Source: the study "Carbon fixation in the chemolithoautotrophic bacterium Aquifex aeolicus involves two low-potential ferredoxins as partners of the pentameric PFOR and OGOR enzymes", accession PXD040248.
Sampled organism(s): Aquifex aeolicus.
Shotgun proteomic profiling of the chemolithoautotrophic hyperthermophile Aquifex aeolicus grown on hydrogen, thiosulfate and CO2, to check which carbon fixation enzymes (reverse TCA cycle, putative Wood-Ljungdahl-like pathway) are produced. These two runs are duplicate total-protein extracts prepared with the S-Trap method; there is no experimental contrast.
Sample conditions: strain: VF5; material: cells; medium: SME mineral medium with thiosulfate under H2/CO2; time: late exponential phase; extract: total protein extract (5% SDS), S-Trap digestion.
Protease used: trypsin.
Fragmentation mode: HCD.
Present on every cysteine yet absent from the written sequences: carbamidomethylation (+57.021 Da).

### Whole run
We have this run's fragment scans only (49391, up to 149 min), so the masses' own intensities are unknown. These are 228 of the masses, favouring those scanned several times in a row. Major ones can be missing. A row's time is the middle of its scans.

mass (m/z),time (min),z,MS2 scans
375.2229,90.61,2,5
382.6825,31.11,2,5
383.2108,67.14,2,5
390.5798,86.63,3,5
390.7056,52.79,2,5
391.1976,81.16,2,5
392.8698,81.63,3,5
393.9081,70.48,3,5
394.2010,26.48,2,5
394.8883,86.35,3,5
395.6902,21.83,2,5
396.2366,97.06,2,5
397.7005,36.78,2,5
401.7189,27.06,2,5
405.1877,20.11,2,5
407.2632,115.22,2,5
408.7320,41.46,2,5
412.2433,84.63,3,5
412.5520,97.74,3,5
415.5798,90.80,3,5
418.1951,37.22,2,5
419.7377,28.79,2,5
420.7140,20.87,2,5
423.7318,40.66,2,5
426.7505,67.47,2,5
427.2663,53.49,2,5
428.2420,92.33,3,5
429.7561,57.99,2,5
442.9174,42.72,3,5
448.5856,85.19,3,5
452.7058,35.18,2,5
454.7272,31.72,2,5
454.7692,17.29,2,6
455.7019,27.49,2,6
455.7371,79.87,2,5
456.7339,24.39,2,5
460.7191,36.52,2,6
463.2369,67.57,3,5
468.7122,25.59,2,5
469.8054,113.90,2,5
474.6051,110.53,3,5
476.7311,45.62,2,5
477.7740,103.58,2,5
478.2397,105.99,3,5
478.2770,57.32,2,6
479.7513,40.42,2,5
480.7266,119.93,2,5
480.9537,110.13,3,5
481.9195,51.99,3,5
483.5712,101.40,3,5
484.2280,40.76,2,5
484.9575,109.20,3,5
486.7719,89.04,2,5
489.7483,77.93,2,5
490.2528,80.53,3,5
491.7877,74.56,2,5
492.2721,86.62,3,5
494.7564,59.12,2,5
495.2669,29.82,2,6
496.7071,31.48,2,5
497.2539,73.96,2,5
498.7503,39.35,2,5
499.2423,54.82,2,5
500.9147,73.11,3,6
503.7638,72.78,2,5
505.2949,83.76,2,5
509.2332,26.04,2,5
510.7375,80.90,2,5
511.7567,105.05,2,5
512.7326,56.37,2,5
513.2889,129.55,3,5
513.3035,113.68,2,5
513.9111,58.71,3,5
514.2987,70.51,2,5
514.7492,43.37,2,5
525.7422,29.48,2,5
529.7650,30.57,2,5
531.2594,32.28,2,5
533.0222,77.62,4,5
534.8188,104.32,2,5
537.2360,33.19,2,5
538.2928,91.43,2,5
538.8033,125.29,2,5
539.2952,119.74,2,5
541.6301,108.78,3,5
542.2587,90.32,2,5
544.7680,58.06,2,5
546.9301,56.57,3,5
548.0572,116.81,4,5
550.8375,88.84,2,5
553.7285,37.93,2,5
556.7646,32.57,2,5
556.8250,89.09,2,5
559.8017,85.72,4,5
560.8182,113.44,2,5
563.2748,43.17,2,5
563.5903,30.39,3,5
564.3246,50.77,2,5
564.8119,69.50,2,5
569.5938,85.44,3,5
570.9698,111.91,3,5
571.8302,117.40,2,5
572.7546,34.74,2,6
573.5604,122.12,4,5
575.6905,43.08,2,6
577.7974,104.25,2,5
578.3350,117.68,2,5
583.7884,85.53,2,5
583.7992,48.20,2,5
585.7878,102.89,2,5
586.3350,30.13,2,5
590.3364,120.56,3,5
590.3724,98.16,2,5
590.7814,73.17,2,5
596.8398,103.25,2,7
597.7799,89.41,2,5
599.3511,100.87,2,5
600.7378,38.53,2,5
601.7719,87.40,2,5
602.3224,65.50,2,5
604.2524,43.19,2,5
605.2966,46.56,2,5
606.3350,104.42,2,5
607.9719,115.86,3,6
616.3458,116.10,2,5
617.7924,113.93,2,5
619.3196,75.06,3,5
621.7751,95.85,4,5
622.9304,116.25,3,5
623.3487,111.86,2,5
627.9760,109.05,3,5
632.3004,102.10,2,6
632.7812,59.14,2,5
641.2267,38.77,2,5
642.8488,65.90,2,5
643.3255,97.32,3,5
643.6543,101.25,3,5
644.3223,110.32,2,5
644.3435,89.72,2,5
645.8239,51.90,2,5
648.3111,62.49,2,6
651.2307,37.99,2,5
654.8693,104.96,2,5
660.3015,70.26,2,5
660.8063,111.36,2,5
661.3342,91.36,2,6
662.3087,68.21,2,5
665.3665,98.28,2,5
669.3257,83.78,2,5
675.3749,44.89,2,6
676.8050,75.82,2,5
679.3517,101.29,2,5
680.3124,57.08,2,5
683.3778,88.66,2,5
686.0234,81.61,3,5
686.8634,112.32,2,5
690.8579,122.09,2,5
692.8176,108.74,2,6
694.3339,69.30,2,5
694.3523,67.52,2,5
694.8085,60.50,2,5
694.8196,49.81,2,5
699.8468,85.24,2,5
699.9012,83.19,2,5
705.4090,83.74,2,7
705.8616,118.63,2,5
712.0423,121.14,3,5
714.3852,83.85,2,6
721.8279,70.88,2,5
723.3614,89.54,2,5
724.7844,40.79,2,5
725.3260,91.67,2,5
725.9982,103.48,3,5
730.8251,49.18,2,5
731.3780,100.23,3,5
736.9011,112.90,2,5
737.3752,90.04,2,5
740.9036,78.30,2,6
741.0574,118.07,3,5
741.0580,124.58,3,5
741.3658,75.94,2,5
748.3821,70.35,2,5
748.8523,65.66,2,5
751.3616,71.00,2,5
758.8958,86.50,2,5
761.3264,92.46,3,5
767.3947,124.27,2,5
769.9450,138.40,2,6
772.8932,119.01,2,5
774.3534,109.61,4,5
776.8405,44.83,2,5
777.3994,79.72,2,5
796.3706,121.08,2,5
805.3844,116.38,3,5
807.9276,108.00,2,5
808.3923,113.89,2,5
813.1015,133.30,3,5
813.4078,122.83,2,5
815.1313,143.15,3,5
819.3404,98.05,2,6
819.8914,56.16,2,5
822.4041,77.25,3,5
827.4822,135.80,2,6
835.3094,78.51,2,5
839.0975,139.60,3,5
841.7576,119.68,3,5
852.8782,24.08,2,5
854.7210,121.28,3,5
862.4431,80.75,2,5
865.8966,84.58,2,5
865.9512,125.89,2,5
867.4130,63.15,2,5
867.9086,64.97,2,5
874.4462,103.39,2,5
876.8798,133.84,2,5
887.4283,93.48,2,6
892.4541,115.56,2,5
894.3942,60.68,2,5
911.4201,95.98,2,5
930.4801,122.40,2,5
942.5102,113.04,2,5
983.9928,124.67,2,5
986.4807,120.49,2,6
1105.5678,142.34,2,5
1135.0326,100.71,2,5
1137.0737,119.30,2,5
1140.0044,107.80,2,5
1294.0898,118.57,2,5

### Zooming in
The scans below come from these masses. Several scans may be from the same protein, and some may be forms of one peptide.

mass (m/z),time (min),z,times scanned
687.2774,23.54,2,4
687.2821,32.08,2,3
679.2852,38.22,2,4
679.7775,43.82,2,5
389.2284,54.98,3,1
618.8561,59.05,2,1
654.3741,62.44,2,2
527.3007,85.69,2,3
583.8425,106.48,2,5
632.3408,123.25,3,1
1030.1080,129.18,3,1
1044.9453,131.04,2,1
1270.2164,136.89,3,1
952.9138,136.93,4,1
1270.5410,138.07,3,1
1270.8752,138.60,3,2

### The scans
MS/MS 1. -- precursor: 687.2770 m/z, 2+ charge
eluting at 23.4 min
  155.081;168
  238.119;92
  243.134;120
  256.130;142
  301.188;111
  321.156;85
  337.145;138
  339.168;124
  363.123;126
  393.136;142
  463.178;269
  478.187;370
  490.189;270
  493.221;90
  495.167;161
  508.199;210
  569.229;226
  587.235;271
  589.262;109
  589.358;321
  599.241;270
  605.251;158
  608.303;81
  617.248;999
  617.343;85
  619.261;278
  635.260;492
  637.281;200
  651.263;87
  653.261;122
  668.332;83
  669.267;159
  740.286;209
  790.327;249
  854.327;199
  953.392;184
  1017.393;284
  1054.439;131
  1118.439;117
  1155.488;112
Ion assignments: 493.22: y(4), 740.29: y(6) +SC, 854.33: y(7) +N, 1017.39: y(8) +Y, 1118.44: y(9) +T, 155.08: b(2) +GP, 256.13: b(3) +T, 790.33: y(7)-CH4SO, 953.39: y(8)-CH4SO, 1054.44: y(9)-CH4SO, 1155.49: y(10)-CH4SO, 238.12: b(3)-H2O, 339.17: b(4)-H2O
ID: GPTTYNSCGNM[Oxidation]R
Reliability: probable, 90%

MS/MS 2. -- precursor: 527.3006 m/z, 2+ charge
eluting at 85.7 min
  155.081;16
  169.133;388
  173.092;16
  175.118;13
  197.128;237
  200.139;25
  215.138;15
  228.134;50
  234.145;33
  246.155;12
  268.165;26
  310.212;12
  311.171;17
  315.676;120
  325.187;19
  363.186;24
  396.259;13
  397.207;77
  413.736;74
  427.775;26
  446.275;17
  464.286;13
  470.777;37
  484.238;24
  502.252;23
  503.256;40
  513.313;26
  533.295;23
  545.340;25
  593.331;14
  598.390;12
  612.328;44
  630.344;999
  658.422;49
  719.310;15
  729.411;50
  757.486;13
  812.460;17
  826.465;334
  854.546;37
Ion assignments: 234.15: y(2) +SK, 363.19: y(3) +E, 533.30: y(5) +GI, 630.34: y(6) +P, 315.68: y(6)^2, 729.41: y(7) +V, 826.47: y(8) +P, 413.74: y(8)^2, 228.13: b(3) +GGI, 325.19: b(4) +P, 612.33: y(6)-H2O, 200.14: a(3), 155.08: int PG, 169.13: int PV-CO, 197.13: int PV, 268.17: int GIP, 310.21: int IPV, 397.21: int PGIE, 464.29: int PVPGI, 484.24: int PGIES, 593.33: int PVPGIE
ID: GGIPVPGIESK
Reliability: confident, 99%

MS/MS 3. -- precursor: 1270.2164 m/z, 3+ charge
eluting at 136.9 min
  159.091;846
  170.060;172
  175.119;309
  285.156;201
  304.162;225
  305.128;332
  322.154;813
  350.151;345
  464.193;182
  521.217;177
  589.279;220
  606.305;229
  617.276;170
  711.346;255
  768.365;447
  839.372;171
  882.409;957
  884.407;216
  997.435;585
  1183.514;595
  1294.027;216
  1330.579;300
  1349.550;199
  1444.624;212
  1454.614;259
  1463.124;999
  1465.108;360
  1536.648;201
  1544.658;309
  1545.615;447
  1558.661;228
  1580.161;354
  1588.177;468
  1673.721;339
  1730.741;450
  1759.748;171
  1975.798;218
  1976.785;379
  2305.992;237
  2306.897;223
Ion assignments: 175.12: y(1) +R, 304.16: y(2) +E, 711.35: y(5) +PFY, 768.37: y(6) +G, 882.41: y(7) +N, 997.44: y(8) +D, 1183.51: y(9) +W, 1330.58: y(10) +F, 1444.62: y(11) +N, 1558.66: y(12) +N, 1975.80: y(16), 1294.03: y(22)^2, 1463.12: y(25)^2 +PIQ, 1544.66: y(26)^2 +Y, 1588.18: y(27)^2 +S, 350.15: b(2) +WY, 464.19: b(3) +N, 521.22: b(4) +G, 1349.55: y(23)-NH3^2, 1454.61: y(25)-NH3^2, 617.28: b(5)-NH3, 322.15: a(2), 285.16: int NGL, 159.09: Imm-W, 1976.79: y(16) isotope
ID: WYNGLSYPIQSGHGCIGCAENNFWDNGPFYER
Reliability: confident, 99%

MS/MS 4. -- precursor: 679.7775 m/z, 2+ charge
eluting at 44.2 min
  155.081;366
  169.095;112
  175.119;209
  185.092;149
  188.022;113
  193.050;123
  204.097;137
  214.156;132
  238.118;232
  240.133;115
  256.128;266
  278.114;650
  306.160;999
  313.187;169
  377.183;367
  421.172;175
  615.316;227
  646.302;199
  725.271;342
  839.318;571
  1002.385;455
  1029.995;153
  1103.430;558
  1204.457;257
Compared with scan 1, the neutral mass is about 15.00 Da lighter. The peaks in common include scan 1's b(2) and b(3). Shifted by that mass: scan 1's y(6) to 725.27, y(7) to 839.32, y(8) to 1002.39, y(9) to 1103.43.
Ion assignments: 175.12: y(1) +R, 306.16: y(2) +M, 725.27: y(6), 839.32: y(7) +N, 1002.39: y(8) +Y, 1103.43: y(9) +T, 1204.46: y(10) +T, 155.08: b(2) +GP, 256.13: b(3) +T, 238.12: b(3)-H2O, 278.11: int YN
ID: GPTTYNSCGN[Deamidated]MR
Reliability: confident, 99%

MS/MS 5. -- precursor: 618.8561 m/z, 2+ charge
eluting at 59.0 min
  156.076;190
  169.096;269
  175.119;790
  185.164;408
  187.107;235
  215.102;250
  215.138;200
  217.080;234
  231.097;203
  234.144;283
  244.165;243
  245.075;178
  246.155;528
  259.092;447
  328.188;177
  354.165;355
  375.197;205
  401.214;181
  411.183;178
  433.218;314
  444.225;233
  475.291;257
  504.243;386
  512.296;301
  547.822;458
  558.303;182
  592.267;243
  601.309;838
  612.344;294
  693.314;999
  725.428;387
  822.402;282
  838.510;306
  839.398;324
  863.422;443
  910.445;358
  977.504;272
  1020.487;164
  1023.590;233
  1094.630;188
Ion assignments: 234.14: y(2) +SK, 475.29: y(5) +GIA, 612.34: y(6) +H, 725.43: y(7) +I, 838.51: y(8) +I, 1023.59: y(11) +GGA, 512.30: y(11)^2, 1094.63: y(12) +A, 547.82: y(12)^2
ID: AAAGGAIIHGIASK
Reliability: confident, 99%

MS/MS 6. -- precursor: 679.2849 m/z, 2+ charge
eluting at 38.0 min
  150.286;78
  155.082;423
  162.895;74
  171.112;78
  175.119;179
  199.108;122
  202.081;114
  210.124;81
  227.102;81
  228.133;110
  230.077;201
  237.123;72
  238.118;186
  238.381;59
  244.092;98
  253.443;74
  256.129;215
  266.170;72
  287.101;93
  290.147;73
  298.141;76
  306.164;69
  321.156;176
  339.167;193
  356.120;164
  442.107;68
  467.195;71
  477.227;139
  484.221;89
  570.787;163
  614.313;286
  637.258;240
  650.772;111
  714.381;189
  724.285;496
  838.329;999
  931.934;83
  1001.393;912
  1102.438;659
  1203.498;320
Compared with scan 4, this peptide measures about 0.99 Da lighter. The peaks in common include that scan's b(2), b(3), y(1) and y(2). Moved by the same mass: that scan's y(6) to 724.29, y(7) to 838.33, y(8) to 1001.39, y(9) to 1102.44, y(10) to 1203.50.
Ion assignments: 175.12: y(1) +R, 306.16: y(2) +M, 477.23: y(4) +GN, 637.26: y(5) +C, 724.29: y(6) +S, 838.33: y(7) +N, 1001.39: y(8) +Y, 1102.44: y(9) +T, 1203.50: y(10) +T, 650.77: y(11)^2 +P, 155.08: b(2) +GP, 256.13: b(3) +T, 238.12: b(3)-H2O, 339.17: b(4)-H2O, 228.13: a(3), 171.11: int PT-CO, 199.11: int PT, 202.08: int NS
ID: GPTTYNSCGNMR
Reliability: confident, 99%

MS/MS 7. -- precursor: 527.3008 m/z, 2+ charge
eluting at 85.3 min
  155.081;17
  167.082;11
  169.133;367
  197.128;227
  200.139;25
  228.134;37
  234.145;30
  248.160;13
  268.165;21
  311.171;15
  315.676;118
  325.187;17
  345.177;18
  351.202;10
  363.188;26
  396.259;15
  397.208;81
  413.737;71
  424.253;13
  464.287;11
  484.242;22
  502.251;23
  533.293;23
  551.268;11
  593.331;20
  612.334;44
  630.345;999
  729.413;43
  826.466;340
The same precursor as scan 2 and at about the same time. Shared peaks include that scan's y(2), y(3), y(5), y(6), y(6)^2, y(7), y(8) and y(8)^2.
Ion assignments: 234.15: y(2) +SK, 363.19: y(3) +E, 533.29: y(5) +GI, 630.35: y(6) +P, 315.68: y(6)^2, 729.41: y(7) +V, 826.47: y(8) +P, 413.74: y(8)^2, 228.13: b(3) +GGI, 325.19: b(4) +P, 424.25: b(5) +V, 345.18: y(3)-H2O, 612.33: y(6)-H2O, 200.14: a(3), 396.26: a(5), 155.08: int PG, 169.13: int PV-CO, 197.13: int PV, 268.17: int GIP, 351.20: int PVPG, 397.21: int PGIE, 464.29: int PVPGI, 484.24: int PGIES, 593.33: int PVPGIE
ID: GGIPVPGIESK
Reliability: confident, 99%

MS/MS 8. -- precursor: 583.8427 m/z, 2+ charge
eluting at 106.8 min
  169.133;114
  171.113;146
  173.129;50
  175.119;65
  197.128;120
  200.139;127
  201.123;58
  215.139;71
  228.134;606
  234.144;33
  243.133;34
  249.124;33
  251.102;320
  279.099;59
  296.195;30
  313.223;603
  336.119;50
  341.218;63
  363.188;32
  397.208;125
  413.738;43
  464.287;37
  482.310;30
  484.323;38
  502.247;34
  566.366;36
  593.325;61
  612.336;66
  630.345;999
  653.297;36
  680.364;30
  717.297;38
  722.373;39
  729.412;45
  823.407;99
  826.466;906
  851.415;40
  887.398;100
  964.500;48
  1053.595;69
Against scan 7, this peptide measures about 113.08 Da heavier. Shared peaks include that scan's y(2), y(3), y(6), y(7), y(8) and y(8)^2. Moved by the same mass: scan 7's b(3) to 341.22 (b(4) here).
Ion assignments: 234.14: y(2) +SK, 363.19: y(3) +E, 630.35: y(6) +PGI, 729.41: y(7) +V, 826.47: y(8) +P, 413.74: y(8)^2, 1053.60: y(11) +GGI, 171.11: b(2) +IG, 228.13: b(3) +G, 341.22: b(4) +I, 612.34: y(6)-H2O, 200.14: a(3), 313.22: a(4), 169.13: int PV-CO, 197.13: int PV, 215.14: int IE-CO, 243.13: int IE, 397.21: int PGIE, 464.29: int PVPGI, 593.33: int PVPGIE
ID: IGGIPVPGIESK
Reliability: confident, 99%

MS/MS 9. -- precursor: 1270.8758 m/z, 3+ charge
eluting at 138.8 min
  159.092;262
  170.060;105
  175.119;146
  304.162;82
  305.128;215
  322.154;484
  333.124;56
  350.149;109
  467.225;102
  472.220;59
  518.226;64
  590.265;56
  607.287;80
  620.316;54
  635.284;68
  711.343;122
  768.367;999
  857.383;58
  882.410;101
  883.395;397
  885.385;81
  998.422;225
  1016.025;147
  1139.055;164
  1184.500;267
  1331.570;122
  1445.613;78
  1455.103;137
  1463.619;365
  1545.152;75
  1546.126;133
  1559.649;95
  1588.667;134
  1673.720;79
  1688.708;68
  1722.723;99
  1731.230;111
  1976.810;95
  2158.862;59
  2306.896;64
Ion assignments: 175.12: y(1) +R, 304.16: y(2) +E, 467.23: y(3) +Y, 711.34: y(5) +PF, 768.37: y(6) +G, 883.40: y(7) +N[Deamidated], 998.42: y(8) +D, 1184.50: y(9) +W, 1331.57: y(10) +F, 1445.61: y(11) +N, 1559.65: y(12) +N, 1688.71: y(13) +E, 1463.62: y(25)^2, 1545.15: y(26)^2 +Y, 1588.67: y(27)^2 +S, 1673.72: y(29)^2 +GL, 350.15: b(2) +WY, 1455.10: b(25)-H2O^2, 322.15: a(2), 620.32: int PIQSGH, 159.09: Imm-W
ID: WYNGLSYPIQSGHGCIGCAENNFWDN[Deamidated]GPFYER selected as M+1
Reliability: probable, 90%

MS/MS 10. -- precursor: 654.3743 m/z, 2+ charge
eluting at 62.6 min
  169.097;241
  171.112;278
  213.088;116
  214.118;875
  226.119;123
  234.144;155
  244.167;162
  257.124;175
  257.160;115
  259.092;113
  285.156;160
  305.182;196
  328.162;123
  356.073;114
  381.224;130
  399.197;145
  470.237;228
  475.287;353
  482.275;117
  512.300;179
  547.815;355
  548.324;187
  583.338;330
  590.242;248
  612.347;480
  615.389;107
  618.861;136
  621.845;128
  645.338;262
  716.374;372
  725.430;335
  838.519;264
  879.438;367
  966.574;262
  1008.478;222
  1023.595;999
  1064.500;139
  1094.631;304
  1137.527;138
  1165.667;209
Against scan 5, the neutral mass is about 71.04 Da heavier. The peaks in common include that scan's y(5), y(6), y(7), y(8), y(11), y(11)^2, y(12) and y(12)^2.
Ion assignments: 234.14: y(2) +SK, 305.18: y(3) +A, 475.29: y(5) +GI, 612.35: y(6) +H, 725.43: y(7) +I, 838.52: y(8) +I, 966.57: y(10) +GA, 1023.60: y(11) +G, 512.30: y(11)^2, 1094.63: y(12) +A, 547.82: y(12)^2, 1165.67: y(13) +A, 583.34: y(13)^2, 618.86: y(14)^2 +A, 214.12: b(3) +AAA, 285.16: b(4) +A, 399.20: b(6) +GG, 470.24: b(7) +A, 257.16: a(4), 171.11: int GI, 257.12: int AAGG
ID: AAAAGGAIIHGIASK
Reliability: confident, 99%

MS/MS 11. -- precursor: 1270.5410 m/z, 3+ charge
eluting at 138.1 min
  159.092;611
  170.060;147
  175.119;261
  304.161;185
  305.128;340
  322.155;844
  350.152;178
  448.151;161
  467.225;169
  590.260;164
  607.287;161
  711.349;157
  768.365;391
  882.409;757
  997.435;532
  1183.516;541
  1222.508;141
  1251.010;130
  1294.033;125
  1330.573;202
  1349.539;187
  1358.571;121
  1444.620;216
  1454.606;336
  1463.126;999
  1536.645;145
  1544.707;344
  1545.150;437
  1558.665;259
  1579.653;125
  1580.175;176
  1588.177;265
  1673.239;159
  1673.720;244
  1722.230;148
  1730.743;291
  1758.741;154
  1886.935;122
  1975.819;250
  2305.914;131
Relative to scan 3, the neutral mass is about 0.97 Da heavier. The peaks in common include scan 3's y(9), y(10), y(11), y(12), y(16), y(22)^2, y(25)^2 and y(27)^2.
Ion assignments: 175.12: y(1) +R, 304.16: y(2) +E, 467.23: y(3) +Y, 711.35: y(5) +PF, 768.37: y(6) +G, 882.41: y(7) +N, 997.44: y(8) +D, 1183.52: y(9) +W, 1330.57: y(10) +F, 1444.62: y(11) +N, 1558.67: y(12) +N, 1758.74: y(14) +AE, 1975.82: y(16) +GC, 2305.91: y(19) +GCI, 1294.03: y(22)^2 +SGH, 1463.13: y(25)^2 +PIQ, 1588.18: y(27)^2 +SY, 1673.24: y(29)^2 +GL, 1730.74: y(30)^2 +N[Deamidated], 350.15: b(2) +WY, 1349.54: y(23)-NH3^2, 1454.61: y(25)-NH3^2, 1579.65: y(27)-NH3^2, 1722.23: y(30)-NH3^2, 448.15: b(3)-NH3, 322.16: a(2), 159.09: Imm-W
ID: WYN[Deamidated]GLSYPIQSGHGCIGCAENNFWDNGPFYER
Reliability: probable, 95%

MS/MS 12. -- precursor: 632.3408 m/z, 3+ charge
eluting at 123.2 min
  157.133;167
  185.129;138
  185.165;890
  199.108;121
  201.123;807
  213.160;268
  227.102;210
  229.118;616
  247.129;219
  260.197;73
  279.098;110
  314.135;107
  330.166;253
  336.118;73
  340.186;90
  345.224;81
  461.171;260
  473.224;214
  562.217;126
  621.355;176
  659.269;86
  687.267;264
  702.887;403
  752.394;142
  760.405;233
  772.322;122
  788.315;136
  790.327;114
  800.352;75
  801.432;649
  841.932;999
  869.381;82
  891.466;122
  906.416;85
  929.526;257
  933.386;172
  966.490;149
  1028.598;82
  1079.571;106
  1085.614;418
Ion assignments: 345.22: y(3) +GLR, 801.43: y(7), 929.53: y(8) +K, 1028.60: y(9) +V, 1085.61: y(10) +G, 621.36: y(12)^2 +GV, 702.89: y(13)^2 +Y, 760.41: y(14)^2 +D, 841.93: y(15)^2 +Y, 891.47: y(16)^2 +V, 213.16: b(2) +LV, 966.49: b(9), 185.17: a(2), 279.10: int YD, 336.12: int DYG
ID: LVYDYGVGVKPVMEGLR
Reliability: confident, 99%
Probable second peptide in the scan: DITPTDM[Oxidation]PELD, charge 2, m/z 631.78; its peaks: 229.12: b(2), 247.13: y(2), 330.17: b(3), 473.22: y(4), 790.33: b(7), 933.39: y(8)

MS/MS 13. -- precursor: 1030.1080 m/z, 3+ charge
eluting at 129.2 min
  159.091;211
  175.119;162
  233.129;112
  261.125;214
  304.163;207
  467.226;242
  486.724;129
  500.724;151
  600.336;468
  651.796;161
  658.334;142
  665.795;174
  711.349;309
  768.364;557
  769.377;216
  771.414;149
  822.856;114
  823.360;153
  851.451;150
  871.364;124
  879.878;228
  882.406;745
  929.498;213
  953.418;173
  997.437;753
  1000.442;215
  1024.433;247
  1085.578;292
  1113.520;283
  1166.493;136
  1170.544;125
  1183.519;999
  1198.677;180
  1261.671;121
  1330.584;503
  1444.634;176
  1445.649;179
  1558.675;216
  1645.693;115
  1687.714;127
Relative to scan 3, the neutral mass is about 720.33 Da lighter. The peaks in common include that scan's y(2), y(5), y(6), y(7), y(8), y(9), y(11) and y(12).
Ion assignments: 175.12: y(1) +R, 304.16: y(2) +E, 467.23: y(3) +Y, 711.35: y(5) +PF, 768.36: y(6) +G, 882.41: y(7) +N, 997.44: y(8) +D, 1183.52: y(9) +W, 1444.63: y(11) +NF, 1558.68: y(12) +N, 1687.71: y(13) +E, 261.13: b(2) +YP, 1000.44: b(9), 500.72: b(9)^2, 1113.52: b(10) +I, 1170.54: b(11) +G, 1330.58: b(12) +C, 665.80: b(12)^2, 822.86: b(15)^2 +AEN, 879.88: b(16)^2 +N, 953.42: b(17)^2 +F, 1166.49: y(9)-NH3, 823.36: b(8)-NH3, 871.36: b(16)-NH3^2, 233.13: a(2), 1024.43: prec-NH3^3, 159.09: Imm-W, 1445.65: y(11) isotope
ID: YPIQSGHGCIGCAENNFWDNGPFYER
Reliability: confident, 99%

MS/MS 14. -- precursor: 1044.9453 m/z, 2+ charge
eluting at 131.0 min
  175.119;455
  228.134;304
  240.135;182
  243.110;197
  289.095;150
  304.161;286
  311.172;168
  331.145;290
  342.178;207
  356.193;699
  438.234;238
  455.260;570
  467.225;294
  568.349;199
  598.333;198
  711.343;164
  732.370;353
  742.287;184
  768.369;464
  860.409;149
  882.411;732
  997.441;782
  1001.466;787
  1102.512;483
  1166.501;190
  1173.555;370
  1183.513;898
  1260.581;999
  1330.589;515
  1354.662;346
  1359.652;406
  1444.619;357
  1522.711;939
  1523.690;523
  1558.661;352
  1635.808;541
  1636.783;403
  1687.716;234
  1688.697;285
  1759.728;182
Compared with scan 13, the neutral mass is about 999.43 Da lighter. The peaks in common include that scan's y(5), y(6), y(7), y(8), y(9), y(11), y(12) and y(13).
Ion assignments: 175.12: y(1) +R, 304.16: y(2) +E, 467.23: y(3) +Y, 711.34: y(5) +PF, 768.37: y(6) +G, 882.41: y(7) +N, 997.44: y(8) +D, 1183.51: y(9) +W, 1330.59: y(10) +F, 1444.62: y(11) +N, 1558.66: y(12) +N, 1687.72: y(13) +E, 331.15: b(3) +IGC, 1166.50: y(9)-NH3, 742.29: b(7)-NH3, 289.10: int GCA
ID: IGCAENNFWDNGPFYER
Reliability: confident, 99%

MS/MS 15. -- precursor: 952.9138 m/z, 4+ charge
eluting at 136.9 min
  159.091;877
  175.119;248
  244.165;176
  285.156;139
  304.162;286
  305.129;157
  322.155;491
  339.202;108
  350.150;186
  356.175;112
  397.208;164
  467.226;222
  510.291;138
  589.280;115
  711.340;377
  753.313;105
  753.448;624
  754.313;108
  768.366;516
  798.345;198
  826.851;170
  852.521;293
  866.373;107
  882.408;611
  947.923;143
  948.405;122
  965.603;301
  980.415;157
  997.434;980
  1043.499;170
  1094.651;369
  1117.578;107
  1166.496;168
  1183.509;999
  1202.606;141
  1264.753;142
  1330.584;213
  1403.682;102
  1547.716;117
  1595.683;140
The same neutral mass as scan 3, at another charge and at about the same time. The peaks in common include that scan's y(1), y(2), y(5), y(6), y(7), y(8), y(9) and y(10).
Ion assignments: 175.12: y(1) +R, 304.16: y(2) +E, 467.23: y(3) +Y, 711.34: y(5) +PF, 356.18: y(5)^2, 768.37: y(6) +G, 882.41: y(7) +N, 997.43: y(8) +D, 1183.51: y(9) +W, 1330.58: y(10) +F, 350.15: b(2) +WY, 980.42: y(8)-NH3, 1166.50: y(9)-NH3, 866.37: b(7)-H2O, 322.16: a(2), 948.41: prec-H2O^4, 285.16: int NGL, 339.20: int PIQ, 159.09: Imm-W
ID: WYNGLSYPIQSGHGCIGCAENNFWDNGPFYER
Reliability: probable, 90%

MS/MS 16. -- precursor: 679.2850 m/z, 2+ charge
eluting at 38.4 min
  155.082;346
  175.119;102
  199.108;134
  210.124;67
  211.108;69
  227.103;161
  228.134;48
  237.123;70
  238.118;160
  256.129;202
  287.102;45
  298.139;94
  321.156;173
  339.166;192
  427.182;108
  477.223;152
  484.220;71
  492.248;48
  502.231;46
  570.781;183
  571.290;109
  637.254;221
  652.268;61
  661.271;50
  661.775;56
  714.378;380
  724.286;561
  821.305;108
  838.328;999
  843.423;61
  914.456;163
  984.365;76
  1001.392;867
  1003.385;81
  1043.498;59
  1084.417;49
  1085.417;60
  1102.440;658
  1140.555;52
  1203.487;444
Same precursor as scan 6 and at about the same time. Recurring here: scan 6's y(1), y(4), y(5), y(6), y(7), y(8), y(9) and y(10).
Ion assignments: 175.12: y(1) +R, 477.22: y(4) +GNM, 637.25: y(5) +C, 724.29: y(6) +S, 838.33: y(7) +N, 1001.39: y(8) +Y, 1102.44: y(9) +T, 1203.49: y(10) +T, 155.08: b(2) +GP, 256.13: b(3) +T, 821.31: y(7)-NH3, 984.37: y(8)-NH3, 1085.42: y(9)-NH3, 238.12: b(3)-H2O, 339.17: b(4)-H2O, 502.23: b(5)-H2O, 228.13: a(3), 199.11: int PT
ID: GPTTYNSCGNMR
Reliability: confident, 99%

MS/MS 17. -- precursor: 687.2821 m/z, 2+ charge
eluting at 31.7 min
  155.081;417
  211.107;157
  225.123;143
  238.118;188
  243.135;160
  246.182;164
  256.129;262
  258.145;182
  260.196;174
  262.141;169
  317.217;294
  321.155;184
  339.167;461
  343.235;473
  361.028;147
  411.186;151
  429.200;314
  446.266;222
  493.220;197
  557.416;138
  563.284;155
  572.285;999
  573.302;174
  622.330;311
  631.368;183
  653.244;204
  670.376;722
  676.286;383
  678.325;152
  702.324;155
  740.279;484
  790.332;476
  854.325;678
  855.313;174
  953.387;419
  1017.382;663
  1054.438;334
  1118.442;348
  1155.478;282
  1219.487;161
The same precursor as scan 1, but 8 min later. Shared peaks include scan 1's b(2), b(3), y(4), y(6), y(7), y(8) and y(9).
Ion assignments: 493.22: y(4), 653.24: y(5) +C, 740.28: y(6) +S, 854.33: y(7) +N, 1017.38: y(8) +Y, 1118.44: y(9) +T, 1219.49: y(10) +T, 155.08: b(2) +GP, 256.13: b(3) +T, 676.29: y(6)-CH4SO, 790.33: y(7)-CH4SO, 953.39: y(8)-CH4SO, 1054.44: y(9)-CH4SO, 1155.48: y(10)-CH4SO, 238.12: b(3)-H2O, 339.17: b(4)-H2O
ID: GPTTYNSCGNM[Oxidation]R
Reliability: confident, 99%

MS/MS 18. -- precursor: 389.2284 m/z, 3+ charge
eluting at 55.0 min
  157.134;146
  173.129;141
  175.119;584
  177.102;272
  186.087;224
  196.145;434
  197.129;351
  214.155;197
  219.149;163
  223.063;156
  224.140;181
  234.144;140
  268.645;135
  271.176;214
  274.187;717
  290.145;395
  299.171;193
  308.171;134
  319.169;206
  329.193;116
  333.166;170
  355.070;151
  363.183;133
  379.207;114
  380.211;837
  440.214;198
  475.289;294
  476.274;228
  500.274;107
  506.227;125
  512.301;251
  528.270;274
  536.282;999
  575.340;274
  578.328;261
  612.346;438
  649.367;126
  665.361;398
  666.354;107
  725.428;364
Relative to scan 5, the neutral mass is about 71.03 Da lighter. Recurring here: that scan's y(2), y(5), y(6), y(7) and y(11)^2.
Ion assignments: 234.14: y(2) +SK, 475.29: y(5) +GIA, 612.35: y(6) +H, 725.43: y(7) +I, 512.30: y(11)^2
ID: AAGGAIIHGIASK
Reliability: probable, 90%

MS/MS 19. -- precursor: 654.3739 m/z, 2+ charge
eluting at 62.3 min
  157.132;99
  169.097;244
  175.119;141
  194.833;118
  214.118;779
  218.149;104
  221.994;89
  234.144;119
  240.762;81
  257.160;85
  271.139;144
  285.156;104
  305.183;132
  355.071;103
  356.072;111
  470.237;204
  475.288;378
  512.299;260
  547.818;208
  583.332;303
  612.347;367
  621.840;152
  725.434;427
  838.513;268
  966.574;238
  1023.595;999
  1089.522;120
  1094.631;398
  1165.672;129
Same precursor as scan 10 and at about the same time. Shared peaks include scan 10's y(8), y(10), y(11), y(11)^2, y(12), y(12)^2, y(13) and y(13)^2.
Ion assignments: 234.14: y(2) +SK, 305.18: y(3) +A, 475.29: y(5) +GI, 612.35: y(6) +H, 725.43: y(7) +I, 838.51: y(8) +I, 966.57: y(10) +GA, 1023.60: y(11) +G, 512.30: y(11)^2, 1094.63: y(12) +A, 547.82: y(12)^2, 1165.67: y(13) +A, 583.33: y(13)^2, 214.12: b(3) +AAA, 285.16: b(4) +A, 470.24: b(7) +GGA, 257.16: a(4), 271.14: int AAAG
ID: AAAAGGAIIHGIASK
Reliability: confident, 99%

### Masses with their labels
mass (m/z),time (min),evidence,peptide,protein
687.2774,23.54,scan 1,GPTTYNSCGNM[Oxidation]R,mbhS1
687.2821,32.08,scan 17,GPTTYNSCGNM[Oxidation]R,mbhS1
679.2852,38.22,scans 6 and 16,GPTTYNSCGNMR,mbhS1
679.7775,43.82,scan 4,GPTTYNSCGN[Deamidated]MR,mbhS1
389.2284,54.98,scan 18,AAGGAIIHGIASK,mbhS1
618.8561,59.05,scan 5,AAAGGAIIHGIASK,mbhS1
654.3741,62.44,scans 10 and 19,AAAAGGAIIHGIASK,mbhS1
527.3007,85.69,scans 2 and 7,GGIPVPGIESK,mbhS1
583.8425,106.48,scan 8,IGGIPVPGIESK,mbhS1
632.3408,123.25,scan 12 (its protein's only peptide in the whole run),LVYDYGVGVKPVMEGLR,DUF2231 domain-containing protein (O66993) (rests on one peptide)
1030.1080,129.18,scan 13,YPIQSGHGCIGCAENNFWDNGPFYER,mbhS1
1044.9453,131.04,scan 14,IGCAENNFWDNGPFYER,mbhS1
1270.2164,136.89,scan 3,WYNGLSYPIQSGHGCIGCAENNFWDNGPFYER,mbhS1
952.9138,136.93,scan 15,WYNGLSYPIQSGHGCIGCAENNFWDNGPFYER,mbhS1
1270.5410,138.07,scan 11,WYN[Deamidated]GLSYPIQSGHGCIGCAENNFWDNGPFYER,mbhS1
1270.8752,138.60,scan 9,WYNGLSYPIQSGHGCIGCAENNFWDN[Deamidated]GPFYER selected as M+1,mbhS1

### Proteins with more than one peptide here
- Scans 1, 2, 3, 4, 5, 6, 7, 8, 9, 10, 11, 13, 14, 15, 16, 17, 18 and 19: 9 peptides of Hydrogenase small subunit (mbhS1, O66894). These scans cover residues 265-320 and 330-344 of its 353 residues.